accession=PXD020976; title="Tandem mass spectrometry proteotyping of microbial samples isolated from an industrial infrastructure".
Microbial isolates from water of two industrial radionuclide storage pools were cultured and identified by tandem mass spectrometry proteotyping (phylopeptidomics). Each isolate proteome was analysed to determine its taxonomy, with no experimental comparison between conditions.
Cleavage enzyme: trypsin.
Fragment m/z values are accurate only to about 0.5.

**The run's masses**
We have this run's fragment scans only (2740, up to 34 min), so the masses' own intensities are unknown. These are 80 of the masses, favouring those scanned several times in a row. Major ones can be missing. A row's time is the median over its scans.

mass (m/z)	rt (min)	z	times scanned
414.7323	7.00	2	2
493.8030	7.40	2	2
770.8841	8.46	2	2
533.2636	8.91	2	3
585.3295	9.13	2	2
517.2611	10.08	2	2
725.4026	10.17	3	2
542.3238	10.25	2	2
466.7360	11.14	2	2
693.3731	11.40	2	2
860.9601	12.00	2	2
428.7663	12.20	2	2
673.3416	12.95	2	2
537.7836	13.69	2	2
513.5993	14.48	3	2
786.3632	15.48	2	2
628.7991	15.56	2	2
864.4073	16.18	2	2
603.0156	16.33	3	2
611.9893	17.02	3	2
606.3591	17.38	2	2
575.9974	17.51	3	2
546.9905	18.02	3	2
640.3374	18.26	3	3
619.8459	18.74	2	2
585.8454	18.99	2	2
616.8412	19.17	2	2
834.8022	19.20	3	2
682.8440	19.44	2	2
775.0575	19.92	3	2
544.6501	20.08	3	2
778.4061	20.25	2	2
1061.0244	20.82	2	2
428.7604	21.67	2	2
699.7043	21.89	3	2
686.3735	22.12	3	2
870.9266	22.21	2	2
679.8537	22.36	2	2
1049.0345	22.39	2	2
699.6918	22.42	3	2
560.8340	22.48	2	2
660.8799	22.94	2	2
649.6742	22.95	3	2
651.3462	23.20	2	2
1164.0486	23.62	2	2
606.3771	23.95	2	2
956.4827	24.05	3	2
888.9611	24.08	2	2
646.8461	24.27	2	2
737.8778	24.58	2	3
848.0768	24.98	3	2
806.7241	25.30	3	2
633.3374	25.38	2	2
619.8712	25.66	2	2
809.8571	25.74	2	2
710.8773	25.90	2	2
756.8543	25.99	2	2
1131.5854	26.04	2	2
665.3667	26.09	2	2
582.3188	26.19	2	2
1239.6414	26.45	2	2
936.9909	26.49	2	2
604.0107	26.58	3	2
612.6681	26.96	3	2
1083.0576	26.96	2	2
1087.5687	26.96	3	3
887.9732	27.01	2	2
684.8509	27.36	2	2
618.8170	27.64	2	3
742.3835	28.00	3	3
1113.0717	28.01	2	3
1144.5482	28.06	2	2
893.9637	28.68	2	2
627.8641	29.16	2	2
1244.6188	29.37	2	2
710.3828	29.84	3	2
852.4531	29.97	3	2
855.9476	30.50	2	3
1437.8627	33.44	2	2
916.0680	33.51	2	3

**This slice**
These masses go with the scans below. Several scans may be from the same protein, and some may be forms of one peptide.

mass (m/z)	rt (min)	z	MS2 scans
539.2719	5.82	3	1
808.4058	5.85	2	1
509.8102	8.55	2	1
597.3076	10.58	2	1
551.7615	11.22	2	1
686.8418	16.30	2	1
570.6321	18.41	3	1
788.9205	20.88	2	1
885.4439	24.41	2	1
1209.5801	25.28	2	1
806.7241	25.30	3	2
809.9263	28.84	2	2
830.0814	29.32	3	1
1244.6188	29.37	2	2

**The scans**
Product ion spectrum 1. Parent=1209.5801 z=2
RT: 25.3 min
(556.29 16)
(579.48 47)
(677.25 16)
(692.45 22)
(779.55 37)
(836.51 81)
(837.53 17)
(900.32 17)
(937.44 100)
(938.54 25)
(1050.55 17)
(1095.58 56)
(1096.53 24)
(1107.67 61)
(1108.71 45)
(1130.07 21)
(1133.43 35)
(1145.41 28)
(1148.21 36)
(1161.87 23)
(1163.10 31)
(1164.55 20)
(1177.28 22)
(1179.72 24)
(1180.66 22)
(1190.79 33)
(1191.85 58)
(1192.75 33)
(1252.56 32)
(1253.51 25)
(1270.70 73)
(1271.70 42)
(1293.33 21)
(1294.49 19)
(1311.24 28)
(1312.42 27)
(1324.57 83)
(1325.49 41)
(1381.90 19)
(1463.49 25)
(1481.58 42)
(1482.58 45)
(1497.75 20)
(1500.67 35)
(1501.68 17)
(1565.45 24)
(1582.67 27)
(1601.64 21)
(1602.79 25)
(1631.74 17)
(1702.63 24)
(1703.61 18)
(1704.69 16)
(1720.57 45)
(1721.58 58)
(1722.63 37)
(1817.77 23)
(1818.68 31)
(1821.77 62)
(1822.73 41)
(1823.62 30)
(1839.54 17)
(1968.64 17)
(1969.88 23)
Peptide candidates:
* VC[Carbamidomethyl]ELVDTTTEYGLTGSIFAADR	almost certain, 99%
Matched peaks:
579.48 → y5
692.45 → y6
779.55 → y7
836.51 → y8
837.53 → y8 isotope
900.32 → b8-18
937.44 → y9
938.54 → y9 isotope
1050.55 → y10
1107.67 → y11
1108.71 → y11 isotope
1270.70 → y12
1271.70 → y12 isotope
1481.58 → b13
1482.58 → b13 isotope
1500.67 → y14
1501.68 → y14 isotope
1582.67 → b14
1601.64 → y15
1602.79 → y15 isotope
1702.63 → y16
1703.61 → y16 isotope
1817.77 → y17

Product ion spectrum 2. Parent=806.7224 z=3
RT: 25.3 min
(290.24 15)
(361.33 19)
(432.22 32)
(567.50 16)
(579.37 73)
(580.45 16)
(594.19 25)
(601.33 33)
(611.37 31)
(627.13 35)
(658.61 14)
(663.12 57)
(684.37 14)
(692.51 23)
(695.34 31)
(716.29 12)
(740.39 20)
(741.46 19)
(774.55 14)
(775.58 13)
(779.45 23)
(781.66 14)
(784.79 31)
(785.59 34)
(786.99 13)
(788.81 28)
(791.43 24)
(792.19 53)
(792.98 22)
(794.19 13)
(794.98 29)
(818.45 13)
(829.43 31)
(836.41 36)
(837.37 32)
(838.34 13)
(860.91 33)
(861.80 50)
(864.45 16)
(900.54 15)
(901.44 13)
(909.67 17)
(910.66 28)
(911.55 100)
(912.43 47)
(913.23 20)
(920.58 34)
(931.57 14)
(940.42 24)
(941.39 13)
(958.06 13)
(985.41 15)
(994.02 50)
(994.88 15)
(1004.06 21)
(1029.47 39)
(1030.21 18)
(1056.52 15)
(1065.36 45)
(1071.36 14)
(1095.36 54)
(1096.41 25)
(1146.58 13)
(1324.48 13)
Same neutral mass as scan 1, in a different charge state and at about the same time. Shared peaks include scan 1's y5, y6, y7 and y8.
Peptide candidates:
* VC[Carbamidomethyl]ELVDTTTEYGLTGSIFAADR	highly likely, 90%
Matched peaks:
290.24 → y2
361.33 → y3
432.22 → y4
579.37 → y5
580.45 → y5 isotope
601.33 → b5
692.51 → y6
716.29 → b6
779.45 → y7
792.19 → b14^2
818.45 → y8-18
836.41 → y8
900.54 → y17-18^2 or b8-18
909.67 → y17^2
911.55 → b17-18^2
920.58 → b17^2
994.02 → b18^2
1029.47 → b19^2
1065.36 → b20^2

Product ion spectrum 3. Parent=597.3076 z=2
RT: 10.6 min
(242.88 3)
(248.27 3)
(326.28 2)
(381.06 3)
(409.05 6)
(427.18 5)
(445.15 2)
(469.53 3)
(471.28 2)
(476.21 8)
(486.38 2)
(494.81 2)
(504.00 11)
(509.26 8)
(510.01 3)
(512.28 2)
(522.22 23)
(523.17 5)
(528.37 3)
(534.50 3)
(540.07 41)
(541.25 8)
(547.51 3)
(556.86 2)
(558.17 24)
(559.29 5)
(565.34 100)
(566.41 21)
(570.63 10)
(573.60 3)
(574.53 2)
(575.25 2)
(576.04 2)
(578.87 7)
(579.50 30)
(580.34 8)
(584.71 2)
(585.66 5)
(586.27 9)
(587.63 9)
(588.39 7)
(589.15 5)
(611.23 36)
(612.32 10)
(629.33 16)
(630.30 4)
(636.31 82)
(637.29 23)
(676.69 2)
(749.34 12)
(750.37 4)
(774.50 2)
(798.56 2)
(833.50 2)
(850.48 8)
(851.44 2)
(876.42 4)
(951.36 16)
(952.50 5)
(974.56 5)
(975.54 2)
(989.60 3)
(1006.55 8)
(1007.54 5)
Peptide candidates:
* EITTLAPSSM[Oxidation]K	almost certain, 99%
Matched peaks:
381.06 → y3
427.18 → b4-18
445.15 → b4
476.21 → y9^2
558.17 → b5
559.29 → b5 isotope
565.34 → y5
566.41 → y5 isotope
611.23 → b6-18
612.32 → b6-18 isotope
629.33 → b6
630.30 → b6 isotope
636.31 → y6
637.29 → y6 isotope
749.34 → y7
750.37 → y7 isotope
850.48 → y8
851.44 → y8 isotope
951.36 → y9
952.50 → y9 isotope

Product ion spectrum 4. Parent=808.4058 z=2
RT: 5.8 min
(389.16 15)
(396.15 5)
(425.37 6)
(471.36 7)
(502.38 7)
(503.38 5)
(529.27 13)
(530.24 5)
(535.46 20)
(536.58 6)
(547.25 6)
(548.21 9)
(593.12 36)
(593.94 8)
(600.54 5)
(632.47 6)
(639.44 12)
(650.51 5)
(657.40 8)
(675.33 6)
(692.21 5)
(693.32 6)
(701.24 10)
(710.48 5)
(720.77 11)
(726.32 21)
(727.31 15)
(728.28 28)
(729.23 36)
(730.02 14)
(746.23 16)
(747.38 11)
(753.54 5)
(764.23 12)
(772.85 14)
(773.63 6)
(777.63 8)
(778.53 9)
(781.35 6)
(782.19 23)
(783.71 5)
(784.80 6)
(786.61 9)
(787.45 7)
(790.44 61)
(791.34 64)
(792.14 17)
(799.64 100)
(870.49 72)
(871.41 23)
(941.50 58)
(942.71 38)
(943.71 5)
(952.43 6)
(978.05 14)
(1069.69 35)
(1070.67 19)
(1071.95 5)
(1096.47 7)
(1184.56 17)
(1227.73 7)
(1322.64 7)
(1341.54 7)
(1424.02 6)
Peptide candidates:
* ASGTDDKAGSSHIITR	almost certain, 99%
Matched peaks:
389.16 → y3
471.36 → y9^2
502.38 → y4
529.27 → b6-18
530.24 → b6-18 isotope
535.46 → y10^2
547.25 → b6
593.12 → y11^2
639.44 → y5
650.51 → y12^2
675.33 → b7
726.32 → y6
728.28 → b8-18
729.23 → y14^2 or b8-17
746.23 → b8
772.85 → y15^2
799.64 → p-18^2
870.49 → y8
871.41 → y8 isotope
941.50 → y9
1069.69 → y10
1070.67 → y10 isotope
1096.47 → b12-18
1184.56 → y11
1322.64 → b14-18

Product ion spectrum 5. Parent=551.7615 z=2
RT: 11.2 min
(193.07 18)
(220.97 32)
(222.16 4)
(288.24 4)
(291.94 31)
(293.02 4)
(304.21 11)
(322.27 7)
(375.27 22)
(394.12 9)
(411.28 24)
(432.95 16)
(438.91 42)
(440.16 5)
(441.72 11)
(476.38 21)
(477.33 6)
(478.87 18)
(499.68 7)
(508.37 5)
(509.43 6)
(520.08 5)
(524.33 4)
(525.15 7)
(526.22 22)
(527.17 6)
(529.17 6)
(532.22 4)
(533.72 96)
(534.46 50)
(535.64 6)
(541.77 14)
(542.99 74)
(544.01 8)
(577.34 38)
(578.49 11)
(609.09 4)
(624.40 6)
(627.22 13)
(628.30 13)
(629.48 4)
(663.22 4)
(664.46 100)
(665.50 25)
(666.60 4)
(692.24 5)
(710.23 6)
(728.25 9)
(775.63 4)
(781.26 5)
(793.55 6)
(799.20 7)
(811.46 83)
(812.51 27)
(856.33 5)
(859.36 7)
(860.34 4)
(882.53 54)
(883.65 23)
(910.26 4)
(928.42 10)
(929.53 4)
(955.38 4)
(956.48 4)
Peptide candidates:
* GYAFSTTAER	almost certain, 99%
Matched peaks:
193.07 → a2
220.97 → b2
291.94 → b3
304.21 → y2
375.27 → y3
411.28 → a4
432.95 → y8-18^2
441.72 → y8^2
476.38 → y4
477.33 → y4 isotope
508.37 → b5-18
526.22 → b5
527.17 → b5 isotope
542.99 → p-18^2
577.34 → y5
578.49 → y5 isotope
627.22 → b6
664.46 → y6
665.50 → y6 isotope
710.23 → b7-18
728.25 → b7
781.26 → b8-18
793.55 → y7-18
811.46 → y7
812.51 → y7 isotope
882.53 → y8
883.65 → y8 isotope
928.42 → b9
929.53 → b9 isotope

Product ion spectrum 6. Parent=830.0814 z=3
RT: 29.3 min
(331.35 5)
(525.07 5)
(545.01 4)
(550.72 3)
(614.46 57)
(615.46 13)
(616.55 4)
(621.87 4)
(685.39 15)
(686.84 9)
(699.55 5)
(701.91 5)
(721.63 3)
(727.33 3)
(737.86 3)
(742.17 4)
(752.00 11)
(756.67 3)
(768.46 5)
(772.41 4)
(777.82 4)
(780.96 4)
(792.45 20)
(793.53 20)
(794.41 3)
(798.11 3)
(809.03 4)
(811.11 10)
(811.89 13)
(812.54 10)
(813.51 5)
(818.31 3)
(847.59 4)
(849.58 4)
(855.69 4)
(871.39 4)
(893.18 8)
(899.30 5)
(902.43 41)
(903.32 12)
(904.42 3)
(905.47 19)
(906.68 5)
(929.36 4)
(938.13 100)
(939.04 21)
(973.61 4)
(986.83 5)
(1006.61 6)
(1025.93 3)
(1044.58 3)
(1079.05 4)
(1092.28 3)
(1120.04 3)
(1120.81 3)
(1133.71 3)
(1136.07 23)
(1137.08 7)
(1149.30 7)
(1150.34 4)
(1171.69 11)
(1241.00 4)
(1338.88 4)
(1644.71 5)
Peptide candidates:
* TEFFGPIITAYVYDDAAPDALAK	almost certain, 99%
Matched peaks:
331.35 → y3
525.07 → b4
614.46 → y6
615.46 → y6 isotope
685.39 → y7
742.17 → y14^2
752.00 → b13^2
792.45 → b7 or y15^2
871.39 → y9
902.43 → b16^2
905.47 → b8 or y17^2
938.13 → b17^2
1006.61 → b9
1136.07 → b21^2
1171.69 → b22^2

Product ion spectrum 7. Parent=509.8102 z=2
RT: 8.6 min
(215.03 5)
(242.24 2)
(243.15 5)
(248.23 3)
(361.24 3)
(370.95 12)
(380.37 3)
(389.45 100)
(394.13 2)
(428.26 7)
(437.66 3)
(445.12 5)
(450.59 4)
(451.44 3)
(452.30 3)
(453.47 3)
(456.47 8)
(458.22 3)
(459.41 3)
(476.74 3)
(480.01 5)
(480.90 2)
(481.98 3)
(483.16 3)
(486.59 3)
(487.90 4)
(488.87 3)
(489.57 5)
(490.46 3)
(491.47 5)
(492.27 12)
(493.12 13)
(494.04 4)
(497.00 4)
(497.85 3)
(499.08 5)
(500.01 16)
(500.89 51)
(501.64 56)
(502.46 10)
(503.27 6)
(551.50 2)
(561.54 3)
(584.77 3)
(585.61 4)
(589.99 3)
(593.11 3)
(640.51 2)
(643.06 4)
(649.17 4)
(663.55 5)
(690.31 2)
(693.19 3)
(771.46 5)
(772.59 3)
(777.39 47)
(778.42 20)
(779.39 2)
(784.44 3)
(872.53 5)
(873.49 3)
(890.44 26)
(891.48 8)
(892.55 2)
Peptide candidates:
* KLSETVLTK	almost certain, 98%
Matched peaks:
242.24 → b2
248.23 → y2
361.24 → y3
389.45 → y7^2
458.22 → b4
500.89 → p-18^2
501.64 → p-17^2
690.31 → y6
771.46 → b7
772.59 → b7 isotope
777.39 → y7
778.42 → y7 isotope
890.44 → y8
891.48 → y8 isotope

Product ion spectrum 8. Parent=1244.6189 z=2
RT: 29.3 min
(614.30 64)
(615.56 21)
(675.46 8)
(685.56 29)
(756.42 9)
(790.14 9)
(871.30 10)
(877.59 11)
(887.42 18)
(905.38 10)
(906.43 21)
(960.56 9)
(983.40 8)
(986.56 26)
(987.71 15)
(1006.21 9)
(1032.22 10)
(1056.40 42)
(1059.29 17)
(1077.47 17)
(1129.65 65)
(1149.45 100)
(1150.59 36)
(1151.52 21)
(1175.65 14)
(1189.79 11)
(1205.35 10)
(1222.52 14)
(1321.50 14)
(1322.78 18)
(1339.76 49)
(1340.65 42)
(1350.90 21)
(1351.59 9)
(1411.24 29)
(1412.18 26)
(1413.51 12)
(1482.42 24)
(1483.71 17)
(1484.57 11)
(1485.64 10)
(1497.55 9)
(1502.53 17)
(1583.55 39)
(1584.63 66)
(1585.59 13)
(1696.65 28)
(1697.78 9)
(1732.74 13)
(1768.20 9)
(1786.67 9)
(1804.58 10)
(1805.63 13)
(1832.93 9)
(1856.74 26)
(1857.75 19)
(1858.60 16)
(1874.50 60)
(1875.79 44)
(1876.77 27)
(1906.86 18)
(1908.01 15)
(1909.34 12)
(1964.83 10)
The same neutral mass as scan 6, in a different charge state and at about the same time. Recurring here: scan 6's b9, y6 and y9.
Peptide candidates:
* TEFFGPIITAYVYDDAAPDALAK	almost certain, 99%
Matched peaks:
614.30 → y6
756.42 → y8
871.30 → y9
887.42 → b8-18
905.38 → b8
986.56 → y10
987.71 → y10 isotope
1006.21 → b9
1056.40 → y20^2
1059.29 → b10-18
1077.47 → b10
1129.65 → y21^2
1149.45 → y11
1150.59 → y11 isotope
1222.52 → b11-18
1321.50 → b12-18
1339.76 → b12
1340.65 → b12 isotope
1482.42 → y14
1502.53 → b13
1583.55 → y15
1696.65 → y16
1697.78 → y16 isotope
1732.74 → b15
1856.74 → b17-18
1857.75 → b17-18 isotope
1874.50 → b17
1906.86 → y18
1908.01 → y18 isotope

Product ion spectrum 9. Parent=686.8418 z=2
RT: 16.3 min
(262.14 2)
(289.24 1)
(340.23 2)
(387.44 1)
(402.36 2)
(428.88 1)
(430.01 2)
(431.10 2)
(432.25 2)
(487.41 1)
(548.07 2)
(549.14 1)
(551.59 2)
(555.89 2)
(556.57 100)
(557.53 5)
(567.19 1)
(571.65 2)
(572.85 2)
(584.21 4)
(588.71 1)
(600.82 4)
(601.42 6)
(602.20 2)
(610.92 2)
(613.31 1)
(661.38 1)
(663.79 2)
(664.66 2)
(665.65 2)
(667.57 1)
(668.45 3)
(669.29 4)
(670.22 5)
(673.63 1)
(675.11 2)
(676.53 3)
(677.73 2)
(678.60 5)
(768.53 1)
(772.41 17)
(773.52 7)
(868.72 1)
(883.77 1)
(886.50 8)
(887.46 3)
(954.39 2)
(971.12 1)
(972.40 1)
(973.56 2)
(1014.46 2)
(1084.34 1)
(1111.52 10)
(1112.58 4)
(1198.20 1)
Peptide candidates:
* FNPQNPSWLNR	almost certain, 99%
Matched peaks:
402.36 → y3
556.57 → y9^2
584.21 → b5-17
601.42 → b5
772.41 → y6
773.52 → y6 isotope
886.50 → y7
887.46 → y7 isotope
1111.52 → y9
1112.58 → y9 isotope

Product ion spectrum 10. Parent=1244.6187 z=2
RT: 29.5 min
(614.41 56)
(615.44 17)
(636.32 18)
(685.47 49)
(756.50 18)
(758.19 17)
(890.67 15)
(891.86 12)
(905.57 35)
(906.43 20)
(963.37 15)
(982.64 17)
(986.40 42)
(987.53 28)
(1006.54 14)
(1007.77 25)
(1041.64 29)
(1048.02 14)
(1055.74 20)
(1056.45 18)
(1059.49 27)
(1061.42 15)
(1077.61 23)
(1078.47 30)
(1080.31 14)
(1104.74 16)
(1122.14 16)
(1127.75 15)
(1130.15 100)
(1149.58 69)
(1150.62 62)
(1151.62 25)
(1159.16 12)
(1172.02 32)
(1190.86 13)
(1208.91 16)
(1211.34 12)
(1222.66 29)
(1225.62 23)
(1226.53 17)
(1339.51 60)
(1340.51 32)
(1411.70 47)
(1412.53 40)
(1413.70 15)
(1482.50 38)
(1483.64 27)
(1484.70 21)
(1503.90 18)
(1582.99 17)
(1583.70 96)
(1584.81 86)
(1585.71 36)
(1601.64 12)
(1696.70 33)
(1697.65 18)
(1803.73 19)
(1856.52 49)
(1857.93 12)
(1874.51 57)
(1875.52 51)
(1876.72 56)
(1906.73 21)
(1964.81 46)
The same precursor as scan 8 and at about the same time. The peaks in common include that scan's y6, y8, y10, y11, y14, y15, y16 and y18.
Peptide candidates:
* TEFFGPIITAYVYDDAAPDALAK	almost certain, 99%
Matched peaks:
614.41 → y6
615.44 → y6 isotope
685.47 → y7
756.50 → y8
905.57 → b8 or y17^2
982.64 → y19^2
986.40 → y10
987.53 → y10 isotope
1006.54 → b9
1059.49 → b10-18
1077.61 → b10
1149.58 → y11
1150.62 → y11 isotope
1222.66 → b11-18
1339.51 → b12
1340.51 → b12 isotope
1411.70 → y13
1412.53 → y13 isotope
1482.50 → y14
1483.64 → y14 isotope
1583.70 → y15
1584.81 → y15 isotope
1696.70 → y16
1697.65 → y16 isotope
1803.73 → b16
1906.73 → y18

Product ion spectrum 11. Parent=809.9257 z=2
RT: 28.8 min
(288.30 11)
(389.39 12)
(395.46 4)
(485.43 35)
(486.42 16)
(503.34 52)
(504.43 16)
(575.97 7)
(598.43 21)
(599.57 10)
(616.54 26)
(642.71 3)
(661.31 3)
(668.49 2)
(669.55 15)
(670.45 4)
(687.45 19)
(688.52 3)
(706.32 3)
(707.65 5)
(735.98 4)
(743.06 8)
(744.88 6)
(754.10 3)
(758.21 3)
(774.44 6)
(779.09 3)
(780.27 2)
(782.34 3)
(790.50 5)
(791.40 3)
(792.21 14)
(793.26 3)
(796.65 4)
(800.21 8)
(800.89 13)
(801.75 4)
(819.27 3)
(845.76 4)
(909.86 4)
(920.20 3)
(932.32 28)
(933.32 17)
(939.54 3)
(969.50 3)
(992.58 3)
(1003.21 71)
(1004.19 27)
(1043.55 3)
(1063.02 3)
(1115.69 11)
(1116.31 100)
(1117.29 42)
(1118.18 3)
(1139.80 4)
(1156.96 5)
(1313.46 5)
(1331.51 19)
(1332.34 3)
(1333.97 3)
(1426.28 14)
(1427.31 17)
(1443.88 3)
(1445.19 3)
Peptide candidates:
* [Acetyl]-AYGEIDQLAINTIR	almost certain, 99%
Matched peaks:
288.30 → y2
389.39 → y3
485.43 → y4-18
503.34 → y4
504.43 → y4 isotope
598.43 → y5-18
599.57 → y5-18 isotope
616.54 → y5
669.55 → y6-18
687.45 → y6
688.52 → y6 isotope
800.89 → p-18^2
819.27 → b7
932.32 → b8
933.32 → b8 isotope
1003.21 → b9
1004.19 → b9 isotope
1043.55 → y9
1116.31 → b10
1117.29 → b10 isotope
1139.80 → y10-17
1331.51 → b12
1332.34 → b12 isotope

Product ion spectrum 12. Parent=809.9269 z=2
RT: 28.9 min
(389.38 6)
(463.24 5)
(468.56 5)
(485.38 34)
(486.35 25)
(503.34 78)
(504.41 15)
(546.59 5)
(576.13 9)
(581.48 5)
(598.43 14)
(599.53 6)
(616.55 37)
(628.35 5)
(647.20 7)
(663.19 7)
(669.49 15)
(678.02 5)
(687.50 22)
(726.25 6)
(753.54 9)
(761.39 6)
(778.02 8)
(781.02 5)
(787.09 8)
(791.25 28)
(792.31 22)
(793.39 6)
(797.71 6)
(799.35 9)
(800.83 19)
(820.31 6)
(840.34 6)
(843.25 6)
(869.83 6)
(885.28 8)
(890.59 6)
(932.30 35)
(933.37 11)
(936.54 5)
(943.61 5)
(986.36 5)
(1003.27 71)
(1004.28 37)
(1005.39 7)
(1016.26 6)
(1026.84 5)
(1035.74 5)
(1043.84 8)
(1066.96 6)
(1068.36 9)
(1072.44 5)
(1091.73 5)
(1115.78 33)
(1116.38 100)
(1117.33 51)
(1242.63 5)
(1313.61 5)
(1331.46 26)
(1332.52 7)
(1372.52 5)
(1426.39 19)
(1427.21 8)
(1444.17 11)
Same precursor as scan 11 and at about the same time. The peaks in common include that scan's b8, b9, b10, b12, y4, y5 and y6.
Peptide candidates:
* [Acetyl]-AYGEIDQLAINTIR	almost certain, 99%
Matched peaks:
463.24 → b4
503.34 → y4
504.41 → y4 isotope
576.13 → b5
616.55 → y5
663.19 → a6
687.50 → y6
753.54 → y13^2
791.25 → a7
800.83 → p-18^2
932.30 → b8
933.37 → b8 isotope
986.36 → b9-17
1003.27 → b9
1004.28 → b9 isotope
1116.38 → b10
1117.33 → b10 isotope
1313.61 → b12-18
1331.46 → b12
1332.52 → b12 isotope

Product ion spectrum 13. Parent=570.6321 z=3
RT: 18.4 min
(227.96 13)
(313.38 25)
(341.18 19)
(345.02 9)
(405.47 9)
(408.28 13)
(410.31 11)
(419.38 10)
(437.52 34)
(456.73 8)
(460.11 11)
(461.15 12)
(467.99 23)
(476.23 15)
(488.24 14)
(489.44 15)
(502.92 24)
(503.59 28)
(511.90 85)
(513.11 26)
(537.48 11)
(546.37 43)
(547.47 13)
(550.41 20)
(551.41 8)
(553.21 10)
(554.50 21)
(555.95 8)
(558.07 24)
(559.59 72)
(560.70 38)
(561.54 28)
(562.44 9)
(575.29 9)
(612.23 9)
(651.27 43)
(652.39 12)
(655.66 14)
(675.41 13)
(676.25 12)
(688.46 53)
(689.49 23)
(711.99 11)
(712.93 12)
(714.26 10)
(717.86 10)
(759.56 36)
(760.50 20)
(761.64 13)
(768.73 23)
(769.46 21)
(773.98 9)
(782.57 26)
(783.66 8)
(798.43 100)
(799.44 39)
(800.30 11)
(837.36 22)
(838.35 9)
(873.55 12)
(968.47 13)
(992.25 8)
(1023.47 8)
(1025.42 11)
Peptide candidates:
* TSVLHDALNAINNAEK	almost certain, 99%
Matched peaks:
419.38 → b8^2
437.52 → y8^2 or y12^3
461.15 → y4
476.23 → b9^2
511.90 → b10^2
559.59 → b11-18^2
575.29 → y5
655.66 → y12^2
688.46 → y6
689.49 → y6 isotope
711.99 → y13^2
717.86 → b14^2
759.56 → y7
760.50 → y7 isotope
782.57 → b15^2
873.55 → y8

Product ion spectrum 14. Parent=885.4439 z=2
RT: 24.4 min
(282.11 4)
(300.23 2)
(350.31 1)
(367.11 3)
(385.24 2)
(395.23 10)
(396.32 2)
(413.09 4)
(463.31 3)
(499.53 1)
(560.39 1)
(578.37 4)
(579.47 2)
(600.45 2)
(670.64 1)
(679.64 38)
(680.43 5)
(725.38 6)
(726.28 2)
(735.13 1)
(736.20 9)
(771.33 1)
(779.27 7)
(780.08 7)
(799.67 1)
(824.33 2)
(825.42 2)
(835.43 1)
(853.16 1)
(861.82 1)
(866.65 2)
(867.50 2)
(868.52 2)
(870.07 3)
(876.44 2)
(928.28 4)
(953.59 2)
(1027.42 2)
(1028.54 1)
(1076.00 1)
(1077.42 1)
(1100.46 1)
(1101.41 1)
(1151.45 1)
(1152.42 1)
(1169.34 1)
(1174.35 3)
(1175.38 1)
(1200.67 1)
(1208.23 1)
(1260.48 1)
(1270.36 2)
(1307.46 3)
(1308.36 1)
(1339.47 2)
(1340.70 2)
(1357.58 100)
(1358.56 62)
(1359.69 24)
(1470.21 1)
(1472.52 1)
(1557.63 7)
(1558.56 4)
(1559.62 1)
Peptide candidates:
* IVSIPC[Carbamidomethyl]FEVFDTQSK	almost certain, 99%
Matched peaks:
282.11 → b3-18
385.24 → a4
395.23 → b4-18
396.32 → b4-18 isotope
463.31 → y4
578.37 → y5
579.47 → y5 isotope
679.64 → y11^2
725.38 → y6
726.28 → y6 isotope
736.20 → y12^2
779.27 → y13^2
824.33 → y7
928.28 → b8-18
953.59 → y8
1027.42 → b9-18
1028.54 → b9-18 isotope
1307.46 → b11
1308.36 → b11 isotope
1357.58 → y11
1358.56 → y11 isotope
1557.63 → y13
1558.56 → y13 isotope

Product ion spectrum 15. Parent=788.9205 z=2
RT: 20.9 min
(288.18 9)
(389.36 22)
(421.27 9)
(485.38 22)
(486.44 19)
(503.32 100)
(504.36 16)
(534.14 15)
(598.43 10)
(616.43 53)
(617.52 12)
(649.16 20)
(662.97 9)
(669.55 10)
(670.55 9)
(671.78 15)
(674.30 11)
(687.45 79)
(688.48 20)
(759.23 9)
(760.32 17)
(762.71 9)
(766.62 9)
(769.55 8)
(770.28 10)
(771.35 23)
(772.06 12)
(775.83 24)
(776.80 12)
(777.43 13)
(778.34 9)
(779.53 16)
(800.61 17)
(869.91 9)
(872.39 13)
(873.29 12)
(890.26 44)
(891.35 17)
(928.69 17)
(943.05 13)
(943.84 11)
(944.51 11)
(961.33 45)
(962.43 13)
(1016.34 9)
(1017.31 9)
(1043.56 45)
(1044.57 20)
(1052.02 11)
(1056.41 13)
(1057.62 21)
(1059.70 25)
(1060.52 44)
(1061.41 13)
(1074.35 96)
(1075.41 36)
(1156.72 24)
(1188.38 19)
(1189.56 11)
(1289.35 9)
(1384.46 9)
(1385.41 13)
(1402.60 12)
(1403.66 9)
Relative to scan 11, the neutral mass is about 42.01 Da lighter. Shared peaks include scan 11's y2, y3, y4, y5, y6 and y9. Shifted by that mass: that scan's b7 to 777.43, b8 to 890.26, b9 to 961.33, b10 to 1074.35.
Peptide candidates:
* AYGEIDQLAINTIR	almost certain, 99%
Matched peaks:
288.18 → y2
389.36 → y3
421.27 → b4
485.38 → y4-18
503.32 → y4
504.36 → y4 isotope
534.14 → b5
598.43 → y5-18
616.43 → y5
617.52 → y5 isotope
649.16 → b6
687.45 → y6
688.48 → y6 isotope
759.23 → b7-18
760.32 → b7-17
777.43 → b7
800.61 → y7
872.39 → b8-18
890.26 → b8
891.35 → b8 isotope
928.69 → y8
944.51 → b9-17
961.33 → b9
962.43 → b9 isotope
1043.56 → y9
1044.57 → y9 isotope
1057.62 → b10-17
1074.35 → b10
1075.41 → b10 isotope
1156.72 → y10
1402.60 → b13
1403.66 → b13 isotope

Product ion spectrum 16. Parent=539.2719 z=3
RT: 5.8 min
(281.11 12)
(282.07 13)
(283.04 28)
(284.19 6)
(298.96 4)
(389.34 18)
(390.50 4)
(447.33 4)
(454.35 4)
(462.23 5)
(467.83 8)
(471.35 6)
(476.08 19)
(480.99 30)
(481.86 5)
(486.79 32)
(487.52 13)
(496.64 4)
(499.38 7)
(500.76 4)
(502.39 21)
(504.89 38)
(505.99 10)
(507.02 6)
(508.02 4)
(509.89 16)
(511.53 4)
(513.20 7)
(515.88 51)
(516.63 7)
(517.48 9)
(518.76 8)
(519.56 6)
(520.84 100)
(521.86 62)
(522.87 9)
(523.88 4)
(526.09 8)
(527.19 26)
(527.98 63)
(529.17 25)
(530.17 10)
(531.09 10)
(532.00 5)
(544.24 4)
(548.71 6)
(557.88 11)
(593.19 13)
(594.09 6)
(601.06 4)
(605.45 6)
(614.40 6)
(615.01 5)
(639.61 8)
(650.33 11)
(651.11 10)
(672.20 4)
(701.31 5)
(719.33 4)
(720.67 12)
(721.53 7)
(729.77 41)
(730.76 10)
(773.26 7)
Same neutral mass as scan 4, at another charge and at about the same time. The peaks in common include that scan's y3, y4, y9^2, y11^2 and y12^2.
Peptide candidates:
* ASGTDDKAGSSHIITR	almost certain, 99%
Matched peaks:
389.34 → y3
390.50 → y3 isotope
471.35 → y9^2
486.79 → y14^3
502.39 → y4
515.88 → y15^3
557.88 → b12^2
593.19 → y11^2
614.40 → b13^2
650.33 → y12^2
729.77 → y14^2

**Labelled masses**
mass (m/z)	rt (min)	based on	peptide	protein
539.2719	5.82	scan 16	ASGTDDKAGSSHIITR	Multifunctional fusion protein (A0A162KT18)
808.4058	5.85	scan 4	ASGTDDKAGSSHIITR	Multifunctional fusion protein (A0A162KT18)
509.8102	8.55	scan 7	KLSETVLTK	Transketolase (A0A168C0V2)
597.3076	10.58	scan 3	EITTLAPSSM[Oxidation]K	Actin (A0A168HDY0)
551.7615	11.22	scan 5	GYAFSTTAER	Actin (A0A168HDY0)
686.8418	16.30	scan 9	FNPQNPSWLNR	Transketolase (A0A168C0V2)
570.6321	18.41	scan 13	TSVLHDALNAINNAEK	Ribosomal protein S8 (A0A168HFQ6)
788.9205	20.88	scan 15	AYGEIDQLAINTIR	Transketolase (A0A168C0V2)
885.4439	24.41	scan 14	IVSIPC[Carbamidomethyl]FEVFDTQSK	Transketolase (A0A168C0V2)
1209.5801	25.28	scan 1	VC[Carbamidomethyl]ELVDTTTEYGLTGSIFAADR	Multifunctional fusion protein (A0A162KT18)
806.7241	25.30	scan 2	VC[Carbamidomethyl]ELVDTTTEYGLTGSIFAADR	Multifunctional fusion protein (A0A162KT18)
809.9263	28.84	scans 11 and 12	[Acetyl]-AYGEIDQLAINTIR	Transketolase (A0A168C0V2)
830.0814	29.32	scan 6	TEFFGPIITAYVYDDAAPDALAK	Multifunctional fusion protein (A0A162KT18)
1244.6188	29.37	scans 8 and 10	TEFFGPIITAYVYDDAAPDALAK	Multifunctional fusion protein (A0A162KT18)

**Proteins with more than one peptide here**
- Scans 1, 2, 4, 6, 8, 10 and 16: 3 peptides of Multifunctional fusion protein (LEL_02904, A0A162KT18, Akanthomyces lecanii). These scans cover residues 452-496 and 534-549 of its 573 residues.
- Scans 3 and 5: 2 peptides of Actin (LEL_04474, A0A168HDY0, Akanthomyces lecanii). These scans cover residues 197-206 and 316-326 of its 375 residues.
- Scans 7, 9, 11, 12, 14 and 15: 4 peptides of Transketolase (LEL_09382, A0A168C0V2, Akanthomyces lecanii). These scans cover residues 2-15, 50-60, 360-368 and 585-599 of its 685 residues.